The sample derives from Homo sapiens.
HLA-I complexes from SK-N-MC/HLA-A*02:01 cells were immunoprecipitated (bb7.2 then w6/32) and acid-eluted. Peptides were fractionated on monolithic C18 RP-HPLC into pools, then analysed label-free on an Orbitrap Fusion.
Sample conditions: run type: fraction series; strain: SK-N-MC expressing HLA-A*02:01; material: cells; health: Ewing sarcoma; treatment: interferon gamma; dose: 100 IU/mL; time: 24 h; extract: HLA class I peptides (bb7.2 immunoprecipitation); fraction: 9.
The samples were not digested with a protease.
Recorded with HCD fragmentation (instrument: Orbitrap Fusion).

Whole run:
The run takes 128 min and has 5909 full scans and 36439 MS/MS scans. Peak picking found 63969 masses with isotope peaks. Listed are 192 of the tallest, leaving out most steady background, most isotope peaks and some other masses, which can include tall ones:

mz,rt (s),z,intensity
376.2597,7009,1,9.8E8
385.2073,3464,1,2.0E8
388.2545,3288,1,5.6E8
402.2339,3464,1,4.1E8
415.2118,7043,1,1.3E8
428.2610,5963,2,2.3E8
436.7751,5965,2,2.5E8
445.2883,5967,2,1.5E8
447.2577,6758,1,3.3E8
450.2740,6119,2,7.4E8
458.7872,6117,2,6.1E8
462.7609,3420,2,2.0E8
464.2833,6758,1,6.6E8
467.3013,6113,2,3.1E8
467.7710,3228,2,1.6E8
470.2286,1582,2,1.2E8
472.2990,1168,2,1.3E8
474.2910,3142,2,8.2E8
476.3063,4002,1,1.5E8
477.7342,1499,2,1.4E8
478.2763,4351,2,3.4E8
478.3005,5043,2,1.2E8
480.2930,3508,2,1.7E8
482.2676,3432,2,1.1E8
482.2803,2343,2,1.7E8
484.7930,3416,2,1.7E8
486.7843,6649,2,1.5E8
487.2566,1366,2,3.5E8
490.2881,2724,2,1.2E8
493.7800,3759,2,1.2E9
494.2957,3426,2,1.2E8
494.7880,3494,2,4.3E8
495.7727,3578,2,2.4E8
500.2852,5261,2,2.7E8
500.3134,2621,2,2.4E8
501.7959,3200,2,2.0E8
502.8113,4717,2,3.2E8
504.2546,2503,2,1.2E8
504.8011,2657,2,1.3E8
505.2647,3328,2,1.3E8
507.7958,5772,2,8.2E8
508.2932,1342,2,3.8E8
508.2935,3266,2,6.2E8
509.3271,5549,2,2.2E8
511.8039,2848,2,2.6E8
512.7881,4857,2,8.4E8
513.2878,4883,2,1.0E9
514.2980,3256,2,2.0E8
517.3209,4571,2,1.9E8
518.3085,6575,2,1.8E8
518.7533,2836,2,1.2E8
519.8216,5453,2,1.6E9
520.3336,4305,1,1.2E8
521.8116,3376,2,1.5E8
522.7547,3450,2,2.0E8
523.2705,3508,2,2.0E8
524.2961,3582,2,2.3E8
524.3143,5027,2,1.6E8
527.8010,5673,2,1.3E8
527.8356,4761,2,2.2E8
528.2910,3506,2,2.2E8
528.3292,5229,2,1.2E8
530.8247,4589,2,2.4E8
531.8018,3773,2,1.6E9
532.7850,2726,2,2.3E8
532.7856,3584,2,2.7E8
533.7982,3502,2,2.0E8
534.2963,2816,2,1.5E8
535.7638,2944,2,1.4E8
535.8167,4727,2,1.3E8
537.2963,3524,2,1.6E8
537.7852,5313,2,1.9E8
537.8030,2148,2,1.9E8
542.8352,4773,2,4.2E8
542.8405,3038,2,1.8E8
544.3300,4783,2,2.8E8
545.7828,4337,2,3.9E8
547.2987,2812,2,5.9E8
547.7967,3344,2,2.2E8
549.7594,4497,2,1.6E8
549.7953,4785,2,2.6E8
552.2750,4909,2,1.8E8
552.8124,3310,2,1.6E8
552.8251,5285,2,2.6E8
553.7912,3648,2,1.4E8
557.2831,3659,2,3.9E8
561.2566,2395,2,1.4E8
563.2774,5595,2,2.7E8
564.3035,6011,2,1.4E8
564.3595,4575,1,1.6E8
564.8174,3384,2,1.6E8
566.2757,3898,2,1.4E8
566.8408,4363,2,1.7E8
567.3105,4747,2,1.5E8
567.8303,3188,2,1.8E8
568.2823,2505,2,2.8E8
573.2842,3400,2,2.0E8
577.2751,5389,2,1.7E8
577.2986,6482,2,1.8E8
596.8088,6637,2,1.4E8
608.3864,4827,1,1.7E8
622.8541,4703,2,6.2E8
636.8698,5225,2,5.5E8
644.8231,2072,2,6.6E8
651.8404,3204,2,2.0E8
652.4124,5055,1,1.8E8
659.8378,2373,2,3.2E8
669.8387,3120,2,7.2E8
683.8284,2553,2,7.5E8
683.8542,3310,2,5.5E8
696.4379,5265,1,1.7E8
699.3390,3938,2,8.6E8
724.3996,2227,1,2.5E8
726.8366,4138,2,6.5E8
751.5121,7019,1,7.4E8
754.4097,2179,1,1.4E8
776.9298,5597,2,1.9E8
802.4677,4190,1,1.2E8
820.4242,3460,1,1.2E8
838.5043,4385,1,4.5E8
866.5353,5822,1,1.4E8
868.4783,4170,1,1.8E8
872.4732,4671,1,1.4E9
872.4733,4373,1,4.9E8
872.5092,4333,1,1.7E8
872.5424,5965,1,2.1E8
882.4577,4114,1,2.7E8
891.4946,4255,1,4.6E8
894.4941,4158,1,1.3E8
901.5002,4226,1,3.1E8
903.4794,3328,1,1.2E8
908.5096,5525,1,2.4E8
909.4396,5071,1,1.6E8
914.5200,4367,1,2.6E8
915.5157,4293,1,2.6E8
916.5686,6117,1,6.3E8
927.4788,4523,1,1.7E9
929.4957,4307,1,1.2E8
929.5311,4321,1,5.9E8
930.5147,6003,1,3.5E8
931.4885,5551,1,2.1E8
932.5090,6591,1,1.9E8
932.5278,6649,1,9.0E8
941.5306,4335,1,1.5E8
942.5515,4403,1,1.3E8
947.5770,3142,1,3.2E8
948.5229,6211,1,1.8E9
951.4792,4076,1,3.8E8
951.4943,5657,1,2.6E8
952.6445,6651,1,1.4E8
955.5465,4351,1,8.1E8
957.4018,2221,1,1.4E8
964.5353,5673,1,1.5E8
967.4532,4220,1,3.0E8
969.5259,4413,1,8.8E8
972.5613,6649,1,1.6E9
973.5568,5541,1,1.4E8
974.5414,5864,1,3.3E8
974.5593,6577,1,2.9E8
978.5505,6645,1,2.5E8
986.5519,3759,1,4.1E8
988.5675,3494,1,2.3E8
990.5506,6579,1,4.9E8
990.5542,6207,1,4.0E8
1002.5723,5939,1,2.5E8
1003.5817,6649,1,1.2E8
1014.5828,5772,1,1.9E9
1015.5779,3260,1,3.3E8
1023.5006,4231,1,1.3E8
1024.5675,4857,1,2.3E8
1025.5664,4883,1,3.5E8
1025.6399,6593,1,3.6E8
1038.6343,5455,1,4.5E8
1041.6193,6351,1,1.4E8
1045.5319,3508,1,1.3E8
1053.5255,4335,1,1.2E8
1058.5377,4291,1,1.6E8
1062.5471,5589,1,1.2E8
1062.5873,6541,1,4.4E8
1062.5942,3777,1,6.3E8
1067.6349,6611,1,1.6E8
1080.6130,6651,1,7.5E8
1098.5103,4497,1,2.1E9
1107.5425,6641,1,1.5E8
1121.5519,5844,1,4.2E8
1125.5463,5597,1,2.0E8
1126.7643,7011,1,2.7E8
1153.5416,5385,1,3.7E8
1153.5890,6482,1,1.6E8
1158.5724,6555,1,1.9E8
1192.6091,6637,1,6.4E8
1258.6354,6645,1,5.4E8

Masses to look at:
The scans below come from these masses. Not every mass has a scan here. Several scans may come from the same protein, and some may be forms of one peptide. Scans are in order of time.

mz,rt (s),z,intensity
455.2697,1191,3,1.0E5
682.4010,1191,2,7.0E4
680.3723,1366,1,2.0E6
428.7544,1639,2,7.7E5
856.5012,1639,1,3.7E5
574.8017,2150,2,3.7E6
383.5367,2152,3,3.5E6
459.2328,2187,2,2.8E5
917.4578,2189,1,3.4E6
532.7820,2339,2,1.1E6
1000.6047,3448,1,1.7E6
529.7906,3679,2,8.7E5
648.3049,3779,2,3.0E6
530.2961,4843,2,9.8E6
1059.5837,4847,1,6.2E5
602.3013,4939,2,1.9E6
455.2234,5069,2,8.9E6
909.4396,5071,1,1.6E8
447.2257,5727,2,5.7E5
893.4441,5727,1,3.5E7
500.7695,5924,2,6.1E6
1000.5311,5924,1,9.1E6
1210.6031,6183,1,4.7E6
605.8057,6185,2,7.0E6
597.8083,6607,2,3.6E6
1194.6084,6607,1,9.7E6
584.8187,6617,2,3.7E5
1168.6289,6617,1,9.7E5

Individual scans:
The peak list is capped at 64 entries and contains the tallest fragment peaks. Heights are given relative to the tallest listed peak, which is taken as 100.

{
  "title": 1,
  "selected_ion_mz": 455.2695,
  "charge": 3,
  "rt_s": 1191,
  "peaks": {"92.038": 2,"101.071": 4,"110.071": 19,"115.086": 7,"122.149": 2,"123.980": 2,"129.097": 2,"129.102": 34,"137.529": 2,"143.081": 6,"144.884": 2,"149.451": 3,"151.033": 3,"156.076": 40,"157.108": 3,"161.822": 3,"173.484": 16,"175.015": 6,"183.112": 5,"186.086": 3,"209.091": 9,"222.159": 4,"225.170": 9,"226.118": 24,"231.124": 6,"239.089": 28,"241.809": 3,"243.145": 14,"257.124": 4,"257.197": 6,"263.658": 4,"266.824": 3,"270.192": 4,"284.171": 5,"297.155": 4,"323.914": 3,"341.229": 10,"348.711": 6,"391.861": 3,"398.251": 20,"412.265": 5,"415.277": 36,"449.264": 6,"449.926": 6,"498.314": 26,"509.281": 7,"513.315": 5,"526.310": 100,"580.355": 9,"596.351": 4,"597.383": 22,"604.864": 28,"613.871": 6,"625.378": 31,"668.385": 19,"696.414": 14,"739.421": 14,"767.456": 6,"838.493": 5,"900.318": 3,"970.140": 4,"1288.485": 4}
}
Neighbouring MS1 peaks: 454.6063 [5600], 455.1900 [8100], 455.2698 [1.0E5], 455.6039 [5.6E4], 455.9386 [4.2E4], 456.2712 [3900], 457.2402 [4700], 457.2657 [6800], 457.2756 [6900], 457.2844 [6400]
Assignments: y1 +H at 156.08, y2 +K at 284.17, y3 +K at 412.27, y6 +AAN at 668.39, y7 +A at 739.42, b2 +RI at 270.19, b3 +A at 341.23, b4 +G at 398.25, b5 +Q at 526.31, b5^2+ at 263.66, b6 +V at 625.38, b7 +A at 696.41, b7^2+ at 348.71, b8 +A at 767.46, b9 +A at 838.49, b12^2+ +NKK at 604.86, b5-NH3 at 509.28, b12-NH3^2+ at 596.35, a5 at 498.31, a6 at 597.38, prec-H2O^3+ at 449.26, internal AA-CO at 115.09, internal AA at 143.08, internal GQ at 186.09, internal NK at 243.15, internal AGQ at 257.12, internal KK at 257.20, imm. Q at 101.07, imm. H at 110.07
Top candidate: RIAGQVAAANKKH
How sure: 0.99

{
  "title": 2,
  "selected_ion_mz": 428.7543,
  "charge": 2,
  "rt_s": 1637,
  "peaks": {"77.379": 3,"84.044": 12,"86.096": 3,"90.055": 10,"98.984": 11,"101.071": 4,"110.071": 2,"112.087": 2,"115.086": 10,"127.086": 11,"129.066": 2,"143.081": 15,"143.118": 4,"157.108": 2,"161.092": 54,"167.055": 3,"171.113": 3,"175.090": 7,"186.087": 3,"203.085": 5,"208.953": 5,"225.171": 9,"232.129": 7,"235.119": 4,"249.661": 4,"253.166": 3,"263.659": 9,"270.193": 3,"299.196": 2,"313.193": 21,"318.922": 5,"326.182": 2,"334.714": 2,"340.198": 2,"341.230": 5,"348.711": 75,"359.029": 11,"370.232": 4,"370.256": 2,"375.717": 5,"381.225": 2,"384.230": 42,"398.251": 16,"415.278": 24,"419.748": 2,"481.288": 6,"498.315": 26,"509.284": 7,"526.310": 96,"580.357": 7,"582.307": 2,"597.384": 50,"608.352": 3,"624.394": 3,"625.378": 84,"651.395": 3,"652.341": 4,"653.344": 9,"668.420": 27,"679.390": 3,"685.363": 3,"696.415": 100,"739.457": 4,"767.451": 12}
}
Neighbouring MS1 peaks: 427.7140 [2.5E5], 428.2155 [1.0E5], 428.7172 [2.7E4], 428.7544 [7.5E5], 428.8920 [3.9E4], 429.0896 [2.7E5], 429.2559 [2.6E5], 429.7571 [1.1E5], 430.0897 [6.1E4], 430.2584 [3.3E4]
Compared with scan 1, this peptide measures about 507.29 Da lighter. The peaks in common include scan 1's b3, b4, b5, b5^2+, b6, b7, b7^2+ and b8. Shifted by that mass: that scan's y6 to 161.09 (y2 here), y7 to 232.13 (y3 here).
Assignments: y1 +A at 90.06, y2 +A at 161.09, y3 +A at 232.13, b2 +RI at 270.19, b3 +A at 341.23, b4 +G at 398.25, b5 +Q at 526.31, b5^2+ at 263.66, b6 +V at 625.38, b6^2+ at 313.19, b7 +A at 696.42, b7^2+ at 348.71, b8 +A at 767.45, b8^2+ at 384.23, y2-H2O at 143.08, b2-NH3 at 253.17, b4-NH3 at 381.23, b5-NH3 at 509.28, b6-NH3 at 608.35, b7-NH3 at 679.39, b7-NH3^2+ at 340.20, b8-NH3^2+ at 375.72, a4 at 370.26, a5 at 498.32, a6 at 597.38, a7 at 668.42, a8 at 739.46, prec-H2O^2+ at 419.75, internal AG at 129.07, internal VA-CO at 143.12, internal VA at 171.11, internal GQ at 186.09, imm. Q-NH3 at 84.04, imm. L/I at 86.10, imm. Q at 101.07, imm. R-NH3 at 112.09
Top candidate: RIAGQVAAA
How sure: 0.99

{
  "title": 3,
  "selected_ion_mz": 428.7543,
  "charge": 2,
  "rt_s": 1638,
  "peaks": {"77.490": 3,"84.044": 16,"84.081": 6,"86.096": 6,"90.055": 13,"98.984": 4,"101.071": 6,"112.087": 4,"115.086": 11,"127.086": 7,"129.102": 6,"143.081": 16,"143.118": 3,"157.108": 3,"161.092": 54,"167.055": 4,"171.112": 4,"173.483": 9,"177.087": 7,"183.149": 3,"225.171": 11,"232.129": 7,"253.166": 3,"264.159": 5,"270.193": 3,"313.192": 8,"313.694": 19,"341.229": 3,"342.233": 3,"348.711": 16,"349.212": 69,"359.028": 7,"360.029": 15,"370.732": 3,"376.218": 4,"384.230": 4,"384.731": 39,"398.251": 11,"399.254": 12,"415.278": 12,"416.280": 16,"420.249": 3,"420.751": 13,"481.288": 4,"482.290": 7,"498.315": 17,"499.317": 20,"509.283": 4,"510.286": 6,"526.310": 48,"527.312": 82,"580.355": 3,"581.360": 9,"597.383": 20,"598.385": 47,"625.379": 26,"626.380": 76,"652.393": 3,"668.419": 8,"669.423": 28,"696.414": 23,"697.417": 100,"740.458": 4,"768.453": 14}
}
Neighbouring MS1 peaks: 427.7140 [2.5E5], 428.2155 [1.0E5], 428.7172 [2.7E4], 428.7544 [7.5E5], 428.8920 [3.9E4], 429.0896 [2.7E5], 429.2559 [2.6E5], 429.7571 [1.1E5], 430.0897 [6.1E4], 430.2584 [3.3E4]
Same precursor as scan 2 and at about the same time. Recurring here: that scan's b6, b6^2+, b7, b7^2+, b8^2+, y1, y2 and y3.
Assignments: y1 +A at 90.06, y2 +A at 161.09, y3 +A at 232.13, b2 +RI at 270.19, b3 +A at 341.23, b4 +G at 398.25, b5 +Q at 526.31, b6 +V at 625.38, b6^2+ at 313.19, b7 +A at 696.41, b7^2+ at 348.71, b8^2+ +A at 384.23, y2-H2O at 143.08, b2-NH3 at 253.17, b5-NH3 at 509.28, a5 at 498.32, a6 at 597.38, a7 at 668.42, imm. Q-NH3 at 84.04, imm. L/I at 86.10, imm. Q at 101.07, imm. R-NH3 at 112.09
Top candidate: RIAGQVAAA
How sure: 0.99

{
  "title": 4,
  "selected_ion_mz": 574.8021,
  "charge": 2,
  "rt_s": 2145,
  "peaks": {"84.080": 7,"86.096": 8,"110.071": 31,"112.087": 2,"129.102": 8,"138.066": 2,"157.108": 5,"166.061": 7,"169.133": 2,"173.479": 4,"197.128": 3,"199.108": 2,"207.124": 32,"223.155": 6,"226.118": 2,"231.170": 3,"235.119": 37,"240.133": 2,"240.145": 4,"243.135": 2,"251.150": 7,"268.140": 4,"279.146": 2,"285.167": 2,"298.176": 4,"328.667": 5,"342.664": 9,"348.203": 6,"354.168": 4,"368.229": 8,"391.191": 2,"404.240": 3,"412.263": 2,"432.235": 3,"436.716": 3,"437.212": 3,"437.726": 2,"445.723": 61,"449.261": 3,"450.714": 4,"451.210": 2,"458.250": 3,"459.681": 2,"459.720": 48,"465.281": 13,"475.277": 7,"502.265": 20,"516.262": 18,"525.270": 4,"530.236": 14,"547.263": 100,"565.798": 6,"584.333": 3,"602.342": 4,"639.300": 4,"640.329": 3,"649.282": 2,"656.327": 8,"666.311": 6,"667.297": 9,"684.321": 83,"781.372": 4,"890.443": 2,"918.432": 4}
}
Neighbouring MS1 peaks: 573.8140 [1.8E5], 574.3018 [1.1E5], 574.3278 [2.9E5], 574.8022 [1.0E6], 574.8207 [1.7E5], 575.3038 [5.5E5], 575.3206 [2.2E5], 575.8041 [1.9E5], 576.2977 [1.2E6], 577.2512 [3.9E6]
Assignments: y2 +IV at 231.17, y3 +H at 368.23, y4 +P at 465.28, y5 +H at 602.34, b2 +RQ at 285.17, b3 +F at 432.24, b4 +D at 547.26, b5 +H at 684.32, b5^2+ at 342.66, b6 +P at 781.37, b6^2+ at 391.19, b7 +H at 918.43, b7^2+ at 459.72, b8^2+ +I at 516.26, b2-NH3 at 268.14, b4-NH3 at 530.24, b5-H2O at 666.31, b5-NH3 at 667.30, b7-H2O^2+ at 450.71, b7-NH3^2+ at 451.21, a3 at 404.24, a5 at 656.33, a7 at 890.44, prec-H2O^2+ at 565.80, internal HP-CO at 207.12, internal HI-CO at 223.16, internal HP at 235.12, internal HI at 251.15, internal PHI at 348.20, imm. L/I at 86.10, imm. H at 110.07, imm. R-NH3 at 112.09
Top candidate: RQFDHPHIV
How sure: 0.99

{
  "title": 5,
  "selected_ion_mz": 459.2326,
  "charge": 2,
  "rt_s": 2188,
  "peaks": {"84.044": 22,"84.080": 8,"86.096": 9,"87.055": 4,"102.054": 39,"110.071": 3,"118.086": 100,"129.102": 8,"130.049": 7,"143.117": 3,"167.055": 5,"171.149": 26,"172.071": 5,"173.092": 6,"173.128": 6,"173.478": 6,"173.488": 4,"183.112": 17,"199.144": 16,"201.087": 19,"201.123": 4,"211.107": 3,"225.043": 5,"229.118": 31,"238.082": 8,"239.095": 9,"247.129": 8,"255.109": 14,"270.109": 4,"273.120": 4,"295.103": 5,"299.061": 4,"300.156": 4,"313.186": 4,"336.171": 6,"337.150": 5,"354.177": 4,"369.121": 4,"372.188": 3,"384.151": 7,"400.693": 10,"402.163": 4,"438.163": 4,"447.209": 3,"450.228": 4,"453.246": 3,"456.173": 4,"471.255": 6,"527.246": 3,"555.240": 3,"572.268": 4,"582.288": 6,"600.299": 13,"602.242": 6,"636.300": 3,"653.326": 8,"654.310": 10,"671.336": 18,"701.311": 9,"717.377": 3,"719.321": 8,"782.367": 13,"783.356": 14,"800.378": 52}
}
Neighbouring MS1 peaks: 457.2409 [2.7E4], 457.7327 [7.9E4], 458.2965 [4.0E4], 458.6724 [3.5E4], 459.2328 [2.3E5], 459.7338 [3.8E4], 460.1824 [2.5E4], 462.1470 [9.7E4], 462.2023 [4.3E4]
Assignments: y1 +V at 118.09, y2 +E at 247.13, y4 +EA at 447.21, y7 +NGT at 719.32, b2 +VV at 199.14, b3 +N at 313.19, b5 +GT at 471.26, b6 +E at 600.30, b7 +A at 671.34, b8 +E at 800.38, y2-H2O at 229.12, y3-H2O at 300.16, y7-H2O at 701.31, b5-H2O at 453.25, b6-H2O at 582.29, b7-H2O at 653.33, b7-NH3 at 654.31, b8-H2O at 782.37, b8-NH3 at 783.36, a2 at 171.15, prec-H2O^2+ at 450.23, internal NG at 172.07, internal EA-CO at 173.09, internal EA at 201.09, internal NGT-H2O at 255.11, internal NGT at 273.12, internal VNGT at 372.19, internal NGTE at 402.16, imm. E-H2O at 84.04, imm. N at 87.06, imm. E at 102.05
Top candidate: VVNGTEAEV
How sure: 0.99

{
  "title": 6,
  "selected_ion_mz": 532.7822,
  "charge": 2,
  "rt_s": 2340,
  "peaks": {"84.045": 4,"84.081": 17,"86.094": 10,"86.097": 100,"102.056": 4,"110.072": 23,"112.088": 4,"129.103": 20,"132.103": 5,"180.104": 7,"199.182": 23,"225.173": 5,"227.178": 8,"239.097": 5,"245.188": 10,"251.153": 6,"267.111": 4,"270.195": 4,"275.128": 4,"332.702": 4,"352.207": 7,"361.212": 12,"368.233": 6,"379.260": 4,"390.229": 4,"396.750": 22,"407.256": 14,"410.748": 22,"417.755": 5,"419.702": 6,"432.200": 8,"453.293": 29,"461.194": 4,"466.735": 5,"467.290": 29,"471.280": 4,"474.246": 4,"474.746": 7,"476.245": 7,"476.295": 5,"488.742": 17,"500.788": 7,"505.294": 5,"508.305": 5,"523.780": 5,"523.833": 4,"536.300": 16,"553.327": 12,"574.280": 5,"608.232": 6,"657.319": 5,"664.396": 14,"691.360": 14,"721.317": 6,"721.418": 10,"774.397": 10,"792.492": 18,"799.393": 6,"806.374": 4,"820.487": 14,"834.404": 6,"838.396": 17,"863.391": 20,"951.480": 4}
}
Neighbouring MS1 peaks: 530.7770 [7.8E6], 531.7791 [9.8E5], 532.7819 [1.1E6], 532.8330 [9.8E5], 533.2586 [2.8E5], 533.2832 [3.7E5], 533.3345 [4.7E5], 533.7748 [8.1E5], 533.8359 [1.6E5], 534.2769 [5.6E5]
Assignments: y3 +HLV at 368.23, y4 +H at 505.29, y6 +GE at 691.36, y7 +M(+15.99) at 838.40, y7^2+ at 419.70, y8 +L at 951.48, y8^2+ at 476.25, b2 +IL at 227.18, b7 at 834.40, b8^2+ +L at 474.25, y7-CH4SO at 774.40, a2 at 199.18, prec-CH4SO^2+ at 500.79, prec-H2O^2+ at 523.78, internal GEHH at 461.19, imm. E-H2O at 84.05, imm. L/I at 86.10, imm. E at 102.06, imm. H at 110.07
Top candidate: ILM(+15.99)GEHHLV
How sure: 0.99
Likely interfering peptide: RLHEKGVLL, 2+, precursor 532.83. Ions: y1 at 132.10, y2 at 245.19, b2 at 270.20, b3 at 407.26, b4 at 536.30, b5 at 664.40, b6 at 721.42, b7 at 820.49

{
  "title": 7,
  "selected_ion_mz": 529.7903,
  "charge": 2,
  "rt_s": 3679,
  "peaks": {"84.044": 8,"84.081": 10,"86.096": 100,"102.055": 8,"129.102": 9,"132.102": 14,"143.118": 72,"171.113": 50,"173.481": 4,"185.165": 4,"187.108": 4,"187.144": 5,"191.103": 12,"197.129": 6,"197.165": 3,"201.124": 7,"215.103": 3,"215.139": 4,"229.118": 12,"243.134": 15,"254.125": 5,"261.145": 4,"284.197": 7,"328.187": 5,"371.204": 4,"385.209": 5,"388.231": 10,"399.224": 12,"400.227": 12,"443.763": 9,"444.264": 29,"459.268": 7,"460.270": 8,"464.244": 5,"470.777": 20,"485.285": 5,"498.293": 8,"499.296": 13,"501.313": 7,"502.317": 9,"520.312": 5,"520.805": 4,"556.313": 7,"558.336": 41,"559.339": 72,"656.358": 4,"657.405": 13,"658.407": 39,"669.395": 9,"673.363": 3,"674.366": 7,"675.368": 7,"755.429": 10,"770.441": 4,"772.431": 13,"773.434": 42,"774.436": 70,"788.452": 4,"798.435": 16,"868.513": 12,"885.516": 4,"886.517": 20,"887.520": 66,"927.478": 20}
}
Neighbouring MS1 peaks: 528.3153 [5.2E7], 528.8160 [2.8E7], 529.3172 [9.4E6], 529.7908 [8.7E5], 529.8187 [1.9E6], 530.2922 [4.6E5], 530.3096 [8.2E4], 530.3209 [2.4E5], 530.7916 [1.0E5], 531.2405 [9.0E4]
Assignments: y1 +L at 132.10, y2 +E at 261.15, b5 at 556.31, b6 +L at 669.40, b7 +E at 798.44, b8 +E at 927.48, b8^2+ at 464.24, y2-H2O at 243.13, a7 at 770.44, imm. E-H2O at 84.04, imm. K-NH3 at 84.08, imm. L/I at 86.10, imm. E at 102.06
Top candidate: KIADQLEEL
How sure: 0.95

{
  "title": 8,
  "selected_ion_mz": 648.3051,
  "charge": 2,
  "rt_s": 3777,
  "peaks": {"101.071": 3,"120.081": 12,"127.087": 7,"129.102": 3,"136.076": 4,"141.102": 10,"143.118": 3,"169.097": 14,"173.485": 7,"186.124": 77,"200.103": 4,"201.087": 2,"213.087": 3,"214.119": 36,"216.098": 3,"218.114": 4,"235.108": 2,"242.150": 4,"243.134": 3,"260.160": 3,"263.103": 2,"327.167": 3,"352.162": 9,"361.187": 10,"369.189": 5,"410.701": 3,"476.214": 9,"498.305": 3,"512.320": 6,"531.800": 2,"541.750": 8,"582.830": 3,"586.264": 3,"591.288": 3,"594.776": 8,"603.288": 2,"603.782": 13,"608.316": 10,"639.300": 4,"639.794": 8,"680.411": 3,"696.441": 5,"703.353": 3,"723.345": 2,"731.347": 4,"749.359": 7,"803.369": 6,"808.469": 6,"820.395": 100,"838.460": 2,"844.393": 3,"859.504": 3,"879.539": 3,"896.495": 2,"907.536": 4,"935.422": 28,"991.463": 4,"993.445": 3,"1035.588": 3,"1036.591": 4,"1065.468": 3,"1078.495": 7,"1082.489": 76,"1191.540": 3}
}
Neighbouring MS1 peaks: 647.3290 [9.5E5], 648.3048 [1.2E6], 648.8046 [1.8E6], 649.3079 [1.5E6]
Assignments: y2 +QA at 218.11, y5 +RFS at 608.32, y6 +D at 723.35, y7 +P at 820.40, y7^2+ at 410.70, y8 +D at 935.42, y9 +F at 1082.49, y9^2+ at 541.75, y10^2+ +V at 591.29, b2 +NV at 214.12, b3 +F at 361.19, b4 +D at 476.21, b7 +PDR at 844.39, b8 +F at 991.46, b9 +S at 1078.50, b10^2+ +Q at 603.78, y2-H2O at 200.10, y2-NH3 at 201.09, y7-NH3 at 803.37, y9-NH3 at 1065.47, b10-H2O^2+ at 594.78, a2 at 186.12, prec-H2O^2+ at 639.30, prec-NH3^2+ at 639.79, internal DP at 213.09, internal SQ at 216.10, internal FS at 235.11, internal FD at 263.10, internal PDR at 369.19, internal PDRFS at 603.29, internal PDRFSQ at 731.35, imm. Q at 101.07, imm. F at 120.08
Top candidate: NVFDPDRFSQA
How sure: 0.99
Likely interfering peptide: RLLEPAQVQQL, 2+, precursor 647.88. Ions: y2 at 260.16, b4 at 512.32, b6 at 680.41, b7 at 808.47, b8 at 907.54

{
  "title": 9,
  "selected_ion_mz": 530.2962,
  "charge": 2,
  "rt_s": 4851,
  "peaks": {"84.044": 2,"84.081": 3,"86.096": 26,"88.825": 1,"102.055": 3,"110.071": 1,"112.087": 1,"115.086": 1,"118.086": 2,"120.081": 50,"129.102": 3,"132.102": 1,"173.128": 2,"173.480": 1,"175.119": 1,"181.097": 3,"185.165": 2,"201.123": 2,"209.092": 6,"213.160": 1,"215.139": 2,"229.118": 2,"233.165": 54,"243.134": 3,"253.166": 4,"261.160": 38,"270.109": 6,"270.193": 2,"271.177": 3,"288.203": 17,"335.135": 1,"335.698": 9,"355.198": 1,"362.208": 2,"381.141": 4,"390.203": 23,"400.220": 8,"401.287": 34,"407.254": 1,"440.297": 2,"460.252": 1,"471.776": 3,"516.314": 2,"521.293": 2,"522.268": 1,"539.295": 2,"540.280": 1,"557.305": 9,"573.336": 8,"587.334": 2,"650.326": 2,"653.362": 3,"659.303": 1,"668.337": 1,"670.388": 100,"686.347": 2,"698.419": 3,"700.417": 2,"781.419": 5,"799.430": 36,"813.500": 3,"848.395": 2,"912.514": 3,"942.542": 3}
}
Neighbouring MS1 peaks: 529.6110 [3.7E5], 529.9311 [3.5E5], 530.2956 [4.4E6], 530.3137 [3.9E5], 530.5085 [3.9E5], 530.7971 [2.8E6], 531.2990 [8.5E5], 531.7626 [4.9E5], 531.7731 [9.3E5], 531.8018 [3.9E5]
Assignments: y1 +L at 132.10, y2 +R at 288.20, y3 +L at 401.29, y4 +D at 516.31, y5 +G at 573.34, y6 +P at 670.39, y6^2+ at 335.70, y7 +E at 799.43, y7^2+ at 400.22, y8 +L at 912.51, b2 +FL at 261.16, b3 +E at 390.20, b6 +PGD at 659.30, y2-H2O at 270.19, y2-NH3 at 271.18, y6-NH3 at 653.36, y7-H2O at 781.42, a2 at 233.17, a3 at 362.21, prec-H2O^2+ at 521.29, internal DL-CO at 201.12, internal LE-CO at 215.14, internal DL at 229.12, internal LE at 243.13, internal PGD at 270.11, internal PGDLR at 539.30, imm. E-H2O at 84.04, imm. L/I at 86.10, imm. E at 102.06, imm. R-NH3 at 112.09, imm. F at 120.08
Top candidate: FLEPGDLRL
How sure: 0.99

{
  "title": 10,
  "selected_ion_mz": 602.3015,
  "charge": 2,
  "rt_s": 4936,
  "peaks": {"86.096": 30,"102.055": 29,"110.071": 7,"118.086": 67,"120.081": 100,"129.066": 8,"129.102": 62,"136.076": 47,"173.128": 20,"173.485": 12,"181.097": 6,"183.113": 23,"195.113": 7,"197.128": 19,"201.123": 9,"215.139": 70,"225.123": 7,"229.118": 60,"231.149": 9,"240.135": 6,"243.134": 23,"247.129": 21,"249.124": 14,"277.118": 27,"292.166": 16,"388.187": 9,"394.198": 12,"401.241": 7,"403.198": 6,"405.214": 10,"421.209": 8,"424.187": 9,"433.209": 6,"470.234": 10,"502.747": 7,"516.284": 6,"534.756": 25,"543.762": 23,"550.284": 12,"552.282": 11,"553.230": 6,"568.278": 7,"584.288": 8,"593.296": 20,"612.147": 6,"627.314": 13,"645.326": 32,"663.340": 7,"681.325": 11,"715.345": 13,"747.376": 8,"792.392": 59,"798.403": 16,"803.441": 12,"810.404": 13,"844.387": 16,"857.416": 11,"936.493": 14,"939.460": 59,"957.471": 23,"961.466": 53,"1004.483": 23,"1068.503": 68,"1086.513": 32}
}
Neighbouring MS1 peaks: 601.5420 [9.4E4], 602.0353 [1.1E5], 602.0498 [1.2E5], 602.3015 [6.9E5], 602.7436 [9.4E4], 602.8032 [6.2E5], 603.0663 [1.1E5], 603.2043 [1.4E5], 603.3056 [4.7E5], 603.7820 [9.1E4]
Assignments: y1 +V at 118.09, y2 +E at 247.13, y3 +F at 394.20, y6 +KEF at 798.40, y7 +Y at 961.47, b2 +EI at 243.13, b5 +YKE at 663.34, b6 +F at 810.40, b7 +F at 957.47, b8 +E at 1086.51, b8^2+ at 543.76, y2-H2O at 229.12, b2-H2O at 225.12, b3-H2O at 388.19, b4-H2O at 516.28, b5-H2O at 645.33, b6-H2O at 792.39, b7-H2O at 939.46, b7-H2O^2+ at 470.23, b8-H2O at 1068.50, b8-H2O^2+ at 534.76, a1 at 102.06, a2 at 215.14, prec-H2O^2+ at 593.30, internal EF-CO at 249.12, internal EF at 277.12, internal YK at 292.17, internal YKE-H2O at 403.20, internal KEF at 405.21, internal YKE at 421.21, internal EFF at 424.19, internal KEFF at 552.28, internal EFFE at 553.23, internal YKEF at 568.28, imm. L/I at 86.10, imm. F at 120.08, imm. Y at 136.08
Top candidate: EIYKEFFEV
How sure: 0.99

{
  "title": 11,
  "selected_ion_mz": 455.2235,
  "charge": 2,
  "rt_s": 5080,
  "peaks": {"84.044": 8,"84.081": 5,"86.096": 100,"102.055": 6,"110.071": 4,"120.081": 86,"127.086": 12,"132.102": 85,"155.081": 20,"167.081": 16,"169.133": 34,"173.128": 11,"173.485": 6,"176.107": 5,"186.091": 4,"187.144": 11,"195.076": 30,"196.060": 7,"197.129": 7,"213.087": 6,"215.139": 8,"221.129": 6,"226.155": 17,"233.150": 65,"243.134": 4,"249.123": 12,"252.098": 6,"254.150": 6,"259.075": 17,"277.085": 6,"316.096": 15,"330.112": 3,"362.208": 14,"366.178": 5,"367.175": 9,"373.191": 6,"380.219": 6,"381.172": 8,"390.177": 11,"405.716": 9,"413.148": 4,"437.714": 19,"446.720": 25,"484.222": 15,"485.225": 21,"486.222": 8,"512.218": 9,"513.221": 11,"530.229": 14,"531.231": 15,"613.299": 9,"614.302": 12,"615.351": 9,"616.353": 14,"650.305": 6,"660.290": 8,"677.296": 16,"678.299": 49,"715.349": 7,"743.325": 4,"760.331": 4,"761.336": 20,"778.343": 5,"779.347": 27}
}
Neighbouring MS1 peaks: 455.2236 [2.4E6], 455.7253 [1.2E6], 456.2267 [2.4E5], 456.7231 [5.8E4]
Assignments: y1 +L at 132.10, y2 +T at 233.15, y3 +F at 380.22, b2 +EM(+15.99) at 277.09, b5 +GPV at 530.23, b6 +F at 677.30, b7 +T at 778.34, y2-H2O at 215.14, y3-H2O at 362.21, y6-H2O at 615.35, b2-CH4SO at 213.09, b2-H2O at 259.08, b3-H2O at 316.10, b4-H2O at 413.15, b5-H2O at 512.22, b6-CH4SO at 613.30, b7-H2O at 760.33, a1 at 102.06, internal GP-CO at 127.09, internal GP at 155.08, internal PV-CO at 169.13, internal PV at 197.13, internal FT-CO at 221.13, internal FT at 249.12, internal GPV at 254.15, imm. E-H2O at 84.04, imm. L/I at 86.10, imm. F at 120.08
Top candidate: EM(+15.99)GPVFTL
How sure: 0.98

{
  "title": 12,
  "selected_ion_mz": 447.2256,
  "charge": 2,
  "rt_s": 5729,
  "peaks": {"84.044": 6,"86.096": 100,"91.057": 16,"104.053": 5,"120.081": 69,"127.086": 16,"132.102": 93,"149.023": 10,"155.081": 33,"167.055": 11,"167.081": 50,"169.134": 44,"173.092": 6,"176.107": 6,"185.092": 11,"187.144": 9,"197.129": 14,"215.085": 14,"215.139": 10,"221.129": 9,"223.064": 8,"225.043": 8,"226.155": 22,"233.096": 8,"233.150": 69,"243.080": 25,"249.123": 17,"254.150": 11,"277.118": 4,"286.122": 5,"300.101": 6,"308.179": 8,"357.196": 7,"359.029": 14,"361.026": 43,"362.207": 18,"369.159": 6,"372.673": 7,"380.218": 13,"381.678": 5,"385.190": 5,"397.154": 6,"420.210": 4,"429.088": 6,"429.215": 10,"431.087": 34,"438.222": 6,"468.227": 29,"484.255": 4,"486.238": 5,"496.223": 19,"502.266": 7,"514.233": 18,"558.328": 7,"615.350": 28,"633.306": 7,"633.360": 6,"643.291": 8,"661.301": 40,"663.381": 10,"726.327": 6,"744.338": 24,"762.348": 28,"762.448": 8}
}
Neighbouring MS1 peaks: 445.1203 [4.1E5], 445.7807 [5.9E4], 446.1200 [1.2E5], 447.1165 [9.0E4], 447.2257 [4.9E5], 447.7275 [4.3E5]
Against scan 11, the neutral mass is about 16.00 Da lighter. The peaks in common include that scan's y1, y2 and y3. Shifted by that mass: that scan's b5 to 514.23, b6 to 661.30, b7 to 762.35.
Assignments: y1 +L at 132.10, y2 +T at 233.15, y3 +F at 380.22, y6 +GPV at 633.36, b5 at 514.23, b6 +F at 661.30, b7 +T at 762.35, y2-H2O at 215.14, y3-H2O at 362.21, y5-H2O at 558.33, y6-H2O at 615.35, b2-H2O at 243.08, b3-H2O at 300.10, b4-H2O at 397.15, b5-H2O at 496.22, b6-H2O at 643.29, b7-H2O at 744.34, a2 at 233.10, a5 at 486.24, a6 at 633.31, prec-H2O^2+ at 438.22, internal GP-CO at 127.09, internal GP at 155.08, internal PV-CO at 169.13, internal PV at 197.13, internal FT-CO at 221.13, internal FT at 249.12, internal GPV at 254.15, internal MGP at 286.12, internal MGPV at 385.19, imm. E-H2O at 84.04, imm. L/I at 86.10, imm. M at 104.05, imm. F at 120.08
Top candidate: EMGPVFTL
How sure: 0.98

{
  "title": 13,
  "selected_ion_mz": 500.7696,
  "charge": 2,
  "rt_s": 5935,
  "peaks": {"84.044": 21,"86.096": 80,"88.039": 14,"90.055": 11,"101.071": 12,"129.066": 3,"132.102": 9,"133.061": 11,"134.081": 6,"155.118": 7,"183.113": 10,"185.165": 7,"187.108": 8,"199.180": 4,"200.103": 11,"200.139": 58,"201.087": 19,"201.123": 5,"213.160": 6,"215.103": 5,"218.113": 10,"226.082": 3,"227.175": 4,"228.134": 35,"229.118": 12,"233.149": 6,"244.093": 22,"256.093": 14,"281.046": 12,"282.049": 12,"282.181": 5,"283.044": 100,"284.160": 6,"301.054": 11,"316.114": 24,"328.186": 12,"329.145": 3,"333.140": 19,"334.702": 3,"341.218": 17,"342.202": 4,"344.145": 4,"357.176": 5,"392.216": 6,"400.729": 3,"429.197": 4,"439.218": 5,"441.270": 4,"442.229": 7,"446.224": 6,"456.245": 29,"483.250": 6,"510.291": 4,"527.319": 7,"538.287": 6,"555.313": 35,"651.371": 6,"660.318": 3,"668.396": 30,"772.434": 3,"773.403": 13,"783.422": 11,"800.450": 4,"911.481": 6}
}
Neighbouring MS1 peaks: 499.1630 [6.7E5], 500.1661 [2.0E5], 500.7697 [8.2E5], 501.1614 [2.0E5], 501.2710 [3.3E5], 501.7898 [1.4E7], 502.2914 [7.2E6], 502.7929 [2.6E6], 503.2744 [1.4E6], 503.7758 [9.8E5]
Assignments: y1 +A at 90.06, y2 +Q at 218.11, y3 +D at 333.14, y4 +I at 446.22, y6 +DV at 660.32, y7 +L at 773.40, b2 +NL at 228.13, b3 +L at 341.22, b4 +D at 456.25, b5 +V at 555.31, b6 +I at 668.40, b7 +D at 783.42, b8 +Q at 911.48, y2-H2O at 200.10, y2-NH3 at 201.09, y3-NH3 at 316.11, y4-NH3 at 429.20, b4-NH3 at 439.22, b5-NH3 at 538.29, b6-NH3 at 651.37, a2 at 200.14, a5 at 527.32, internal VI-CO at 185.17, internal DV-CO at 187.11, internal LL-CO at 199.18, internal LD-CO at 201.12, internal VI at 213.16, internal DV at 215.10, internal LL at 227.18, internal LD at 229.12, internal DQ at 244.09, internal LDV at 328.19, internal LLD at 342.20, internal IDQ at 357.18, internal LLDV at 441.27, imm. Q-NH3 at 84.04, imm. L/I at 86.10, imm. D at 88.04, imm. Q at 101.07
Top candidate: NLLDVIDQA
How sure: 0.99

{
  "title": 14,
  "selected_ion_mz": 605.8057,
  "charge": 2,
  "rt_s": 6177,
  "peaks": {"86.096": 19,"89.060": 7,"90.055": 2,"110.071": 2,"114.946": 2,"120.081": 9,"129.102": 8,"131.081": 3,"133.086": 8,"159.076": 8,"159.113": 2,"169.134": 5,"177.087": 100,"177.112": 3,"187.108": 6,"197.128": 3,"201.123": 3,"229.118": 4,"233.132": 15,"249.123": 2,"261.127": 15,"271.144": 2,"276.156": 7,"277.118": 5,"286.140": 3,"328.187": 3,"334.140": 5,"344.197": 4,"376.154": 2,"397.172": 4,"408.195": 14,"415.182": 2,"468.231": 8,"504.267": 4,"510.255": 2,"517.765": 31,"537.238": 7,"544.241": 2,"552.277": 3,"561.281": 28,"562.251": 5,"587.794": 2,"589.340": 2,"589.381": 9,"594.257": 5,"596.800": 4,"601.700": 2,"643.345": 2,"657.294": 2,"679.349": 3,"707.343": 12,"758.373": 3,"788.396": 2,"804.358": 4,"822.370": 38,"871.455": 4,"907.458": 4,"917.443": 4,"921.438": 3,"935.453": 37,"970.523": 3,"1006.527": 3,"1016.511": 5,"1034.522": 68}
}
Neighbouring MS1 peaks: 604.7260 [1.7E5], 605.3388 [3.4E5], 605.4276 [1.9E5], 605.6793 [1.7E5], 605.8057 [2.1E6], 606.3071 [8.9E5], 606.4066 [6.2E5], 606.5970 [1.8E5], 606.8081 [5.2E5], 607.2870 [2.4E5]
Assignments: y1 +A at 90.06, y2 +S at 177.09, y3 +V at 276.16, y5 +DL at 504.27, b2 +M(+15.99)L at 261.13, b3 +F at 408.20, b4 +E at 537.24, b5 +G at 594.26, b6 +L at 707.34, b7 +D at 822.37, b8 +L at 935.45, b9 +V at 1034.52, y2-H2O at 159.08, b2-CH4SO at 197.13, b3-CH4SO at 344.20, b6-CH4SO at 643.35, b7-CH4SO at 758.37, b7-H2O at 804.36, b8-CH4SO at 871.46, b8-H2O at 917.44, b9-CH4SO at 970.52, b9-H2O at 1016.51, a2 at 233.13, a6 at 679.35, a8 at 907.46, a9 at 1006.53, prec-H2O^2+ at 596.80, internal VS-CO at 159.11, internal VS at 187.11, internal LD-CO at 201.12, internal LD at 229.12, internal FE-CO at 249.12, internal FE at 277.12, internal GLD at 286.14, internal DLV at 328.19, internal FEG at 334.14, internal EGLD at 415.18, imm. L/I at 86.10, imm. F at 120.08
Top candidate: M(+15.99)LFEGLDLVSA
How sure: 0.99

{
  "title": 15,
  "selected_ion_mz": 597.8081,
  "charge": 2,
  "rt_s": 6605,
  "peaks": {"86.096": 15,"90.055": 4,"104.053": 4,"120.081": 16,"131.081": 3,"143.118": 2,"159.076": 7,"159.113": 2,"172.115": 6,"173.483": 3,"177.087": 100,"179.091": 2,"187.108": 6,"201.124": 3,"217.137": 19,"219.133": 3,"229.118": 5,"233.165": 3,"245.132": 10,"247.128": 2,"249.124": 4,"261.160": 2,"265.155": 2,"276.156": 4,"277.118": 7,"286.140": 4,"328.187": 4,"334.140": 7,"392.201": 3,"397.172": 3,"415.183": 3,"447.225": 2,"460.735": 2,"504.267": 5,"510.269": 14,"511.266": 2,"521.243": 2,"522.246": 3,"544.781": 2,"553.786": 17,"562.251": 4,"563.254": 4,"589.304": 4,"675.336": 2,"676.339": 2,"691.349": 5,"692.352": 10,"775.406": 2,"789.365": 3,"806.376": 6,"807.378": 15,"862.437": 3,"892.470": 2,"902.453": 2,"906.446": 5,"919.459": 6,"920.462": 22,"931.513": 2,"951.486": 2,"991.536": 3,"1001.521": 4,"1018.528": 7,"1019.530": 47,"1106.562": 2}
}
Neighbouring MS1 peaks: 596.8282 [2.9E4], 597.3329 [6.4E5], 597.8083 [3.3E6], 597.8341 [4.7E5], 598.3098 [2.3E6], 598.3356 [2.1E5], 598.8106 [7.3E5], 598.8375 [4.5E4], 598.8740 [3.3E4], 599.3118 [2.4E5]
Against scan 14, the neutral mass is about 16.00 Da lighter. Recurring here: that scan's y1, y2, y3 and y5. Shifted by that mass: that scan's b2 to 245.13, b3 to 392.20, b4 to 521.24, b6 to 691.35, b7 to 806.38.
Assignments: y1 +A at 90.06, y2 +S at 177.09, y3 +V at 276.16, y5 +DL at 504.27, b2 +ML at 245.13, b3 +F at 392.20, b4 +E at 521.24, b6 +GL at 691.35, b7 +D at 806.38, b8 +L at 919.46, b9 +V at 1018.53, y2-H2O at 159.08, a2 at 217.14, internal VS-CO at 159.11, internal VS at 187.11, internal LD-CO at 201.12, internal LD at 229.12, internal LF-CO at 233.17, internal FE-CO at 249.12, internal LF at 261.16, internal FE at 277.12, internal GLD at 286.14, internal DLV at 328.19, internal FEG at 334.14, internal EGLD at 415.18, internal LFEG at 447.23, imm. L/I at 86.10, imm. M at 104.05, imm. F at 120.08
Top candidate: MLFEGLDLVSA
How sure: 0.99

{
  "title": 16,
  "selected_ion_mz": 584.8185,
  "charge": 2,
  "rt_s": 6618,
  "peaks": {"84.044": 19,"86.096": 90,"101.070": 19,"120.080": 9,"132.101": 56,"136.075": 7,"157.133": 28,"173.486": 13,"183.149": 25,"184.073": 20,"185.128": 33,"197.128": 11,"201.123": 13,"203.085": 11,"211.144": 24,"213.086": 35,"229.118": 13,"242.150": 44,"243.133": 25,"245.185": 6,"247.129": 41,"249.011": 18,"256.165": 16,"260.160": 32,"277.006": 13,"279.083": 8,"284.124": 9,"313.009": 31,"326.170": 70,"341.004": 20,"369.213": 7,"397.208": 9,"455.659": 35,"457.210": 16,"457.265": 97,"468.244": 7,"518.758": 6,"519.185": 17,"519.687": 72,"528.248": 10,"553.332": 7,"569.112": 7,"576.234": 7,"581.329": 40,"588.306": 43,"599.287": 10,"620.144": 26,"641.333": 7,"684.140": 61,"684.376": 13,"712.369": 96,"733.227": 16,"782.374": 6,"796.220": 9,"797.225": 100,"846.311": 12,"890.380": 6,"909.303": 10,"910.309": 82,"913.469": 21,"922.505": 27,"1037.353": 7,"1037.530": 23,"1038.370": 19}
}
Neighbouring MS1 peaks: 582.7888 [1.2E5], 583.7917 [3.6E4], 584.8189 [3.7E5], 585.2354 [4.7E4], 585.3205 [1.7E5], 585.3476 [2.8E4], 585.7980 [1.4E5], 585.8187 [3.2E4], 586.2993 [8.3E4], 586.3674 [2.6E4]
Assignments: y1 +L at 132.10, y2 +D at 247.13, y4 +PL at 457.27, y5 +M at 588.31, y8 +PDL at 913.47, b2 +AL at 185.13, b3 +A at 256.17, b5 +PD at 468.24, b6 +L at 581.33, b7 +M at 712.37, b9 +PL at 922.51, b10 +D at 1037.53, y2-H2O at 229.12, a2 at 157.13, a6 at 553.33, a7 at 684.38, internal APD at 284.12, internal PDL at 326.17, internal LAPD at 397.21, internal PDLM at 457.21, imm. L/I at 86.10
Top candidate: ALAPDLMPLDL
How sure: 0.99

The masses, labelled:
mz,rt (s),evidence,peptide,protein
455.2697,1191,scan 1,RIAGQVAAANKKH,RPS19
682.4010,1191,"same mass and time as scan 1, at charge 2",RIAGQVAAANKKH,RPS19
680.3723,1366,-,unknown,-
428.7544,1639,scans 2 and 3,RIAGQVAAA,RPS19
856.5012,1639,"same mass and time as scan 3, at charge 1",RIAGQVAAA,RPS19
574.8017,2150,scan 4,RQFDHPHIV,PTK2
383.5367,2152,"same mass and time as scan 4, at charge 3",RQFDHPHIV,PTK2
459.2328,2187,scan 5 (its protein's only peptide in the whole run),VVNGTEAEV,STRN (rests on one peptide)
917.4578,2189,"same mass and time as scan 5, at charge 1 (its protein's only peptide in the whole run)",VVNGTEAEV,STRN (rests on one peptide)
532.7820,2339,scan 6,ILM(+15.99)GEHHLV,CYP26B1
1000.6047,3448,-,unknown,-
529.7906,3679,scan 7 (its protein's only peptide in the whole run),KIADQLEEL,BAG1 (rests on one peptide)
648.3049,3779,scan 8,NVFDPDRFSQA,CYP26B1
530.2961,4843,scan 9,FLEPGDLRL,MT-CO2
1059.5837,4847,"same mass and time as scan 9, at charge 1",FLEPGDLRL,MT-CO2
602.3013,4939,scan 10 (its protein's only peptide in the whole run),EIYKEFFEV,MEN1 (rests on one peptide)
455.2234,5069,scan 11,EM(+15.99)GPVFTL,MT-CO2
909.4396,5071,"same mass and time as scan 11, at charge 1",EM(+15.99)GPVFTL,MT-CO2
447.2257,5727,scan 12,EMGPVFTL,MT-CO2
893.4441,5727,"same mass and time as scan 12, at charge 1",EMGPVFTL,MT-CO2
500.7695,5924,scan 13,NLLDVIDQA,PTK2
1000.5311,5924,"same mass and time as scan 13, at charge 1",NLLDVIDQA,PTK2
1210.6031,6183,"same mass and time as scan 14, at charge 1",M(+15.99)LFEGLDLVSA,CYP26B1
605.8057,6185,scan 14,M(+15.99)LFEGLDLVSA,CYP26B1
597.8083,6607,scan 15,MLFEGLDLVSA,CYP26B1
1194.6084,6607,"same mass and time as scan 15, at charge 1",MLFEGLDLVSA,CYP26B1
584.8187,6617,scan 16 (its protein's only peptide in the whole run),ALAPDLMPLDL,ZNF516 (rests on one peptide)
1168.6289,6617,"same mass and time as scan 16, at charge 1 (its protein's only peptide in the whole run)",ALAPDLMPLDL,ZNF516 (rests on one peptide)

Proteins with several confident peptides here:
- Scans 1, 2 and 3: 2 peptides of Small ribosomal subunit protein eS19 (RPS19, P39019). These scans cover residues 133-145 of its 145 residues.
- Scans 4 and 13: 2 peptides of Focal adhesion kinase 1 (PTK2, Q05397). These scans cover residues 476-484 and 1033-1041 of its 1052 residues.
- Scans 6, 8, 14 and 15: 3 peptides of Cytochrome P450 26B1 (CYP26B1, Q9NR63). These scans cover residues 1-11, 105-113 and 410-420 of its 512 residues.
- Scans 9, 11 and 12: 2 peptides of Cytochrome c oxidase subunit 2 (MT-CO2, P00403). These scans cover residues 127-135 and 220-227 of its 227 residues.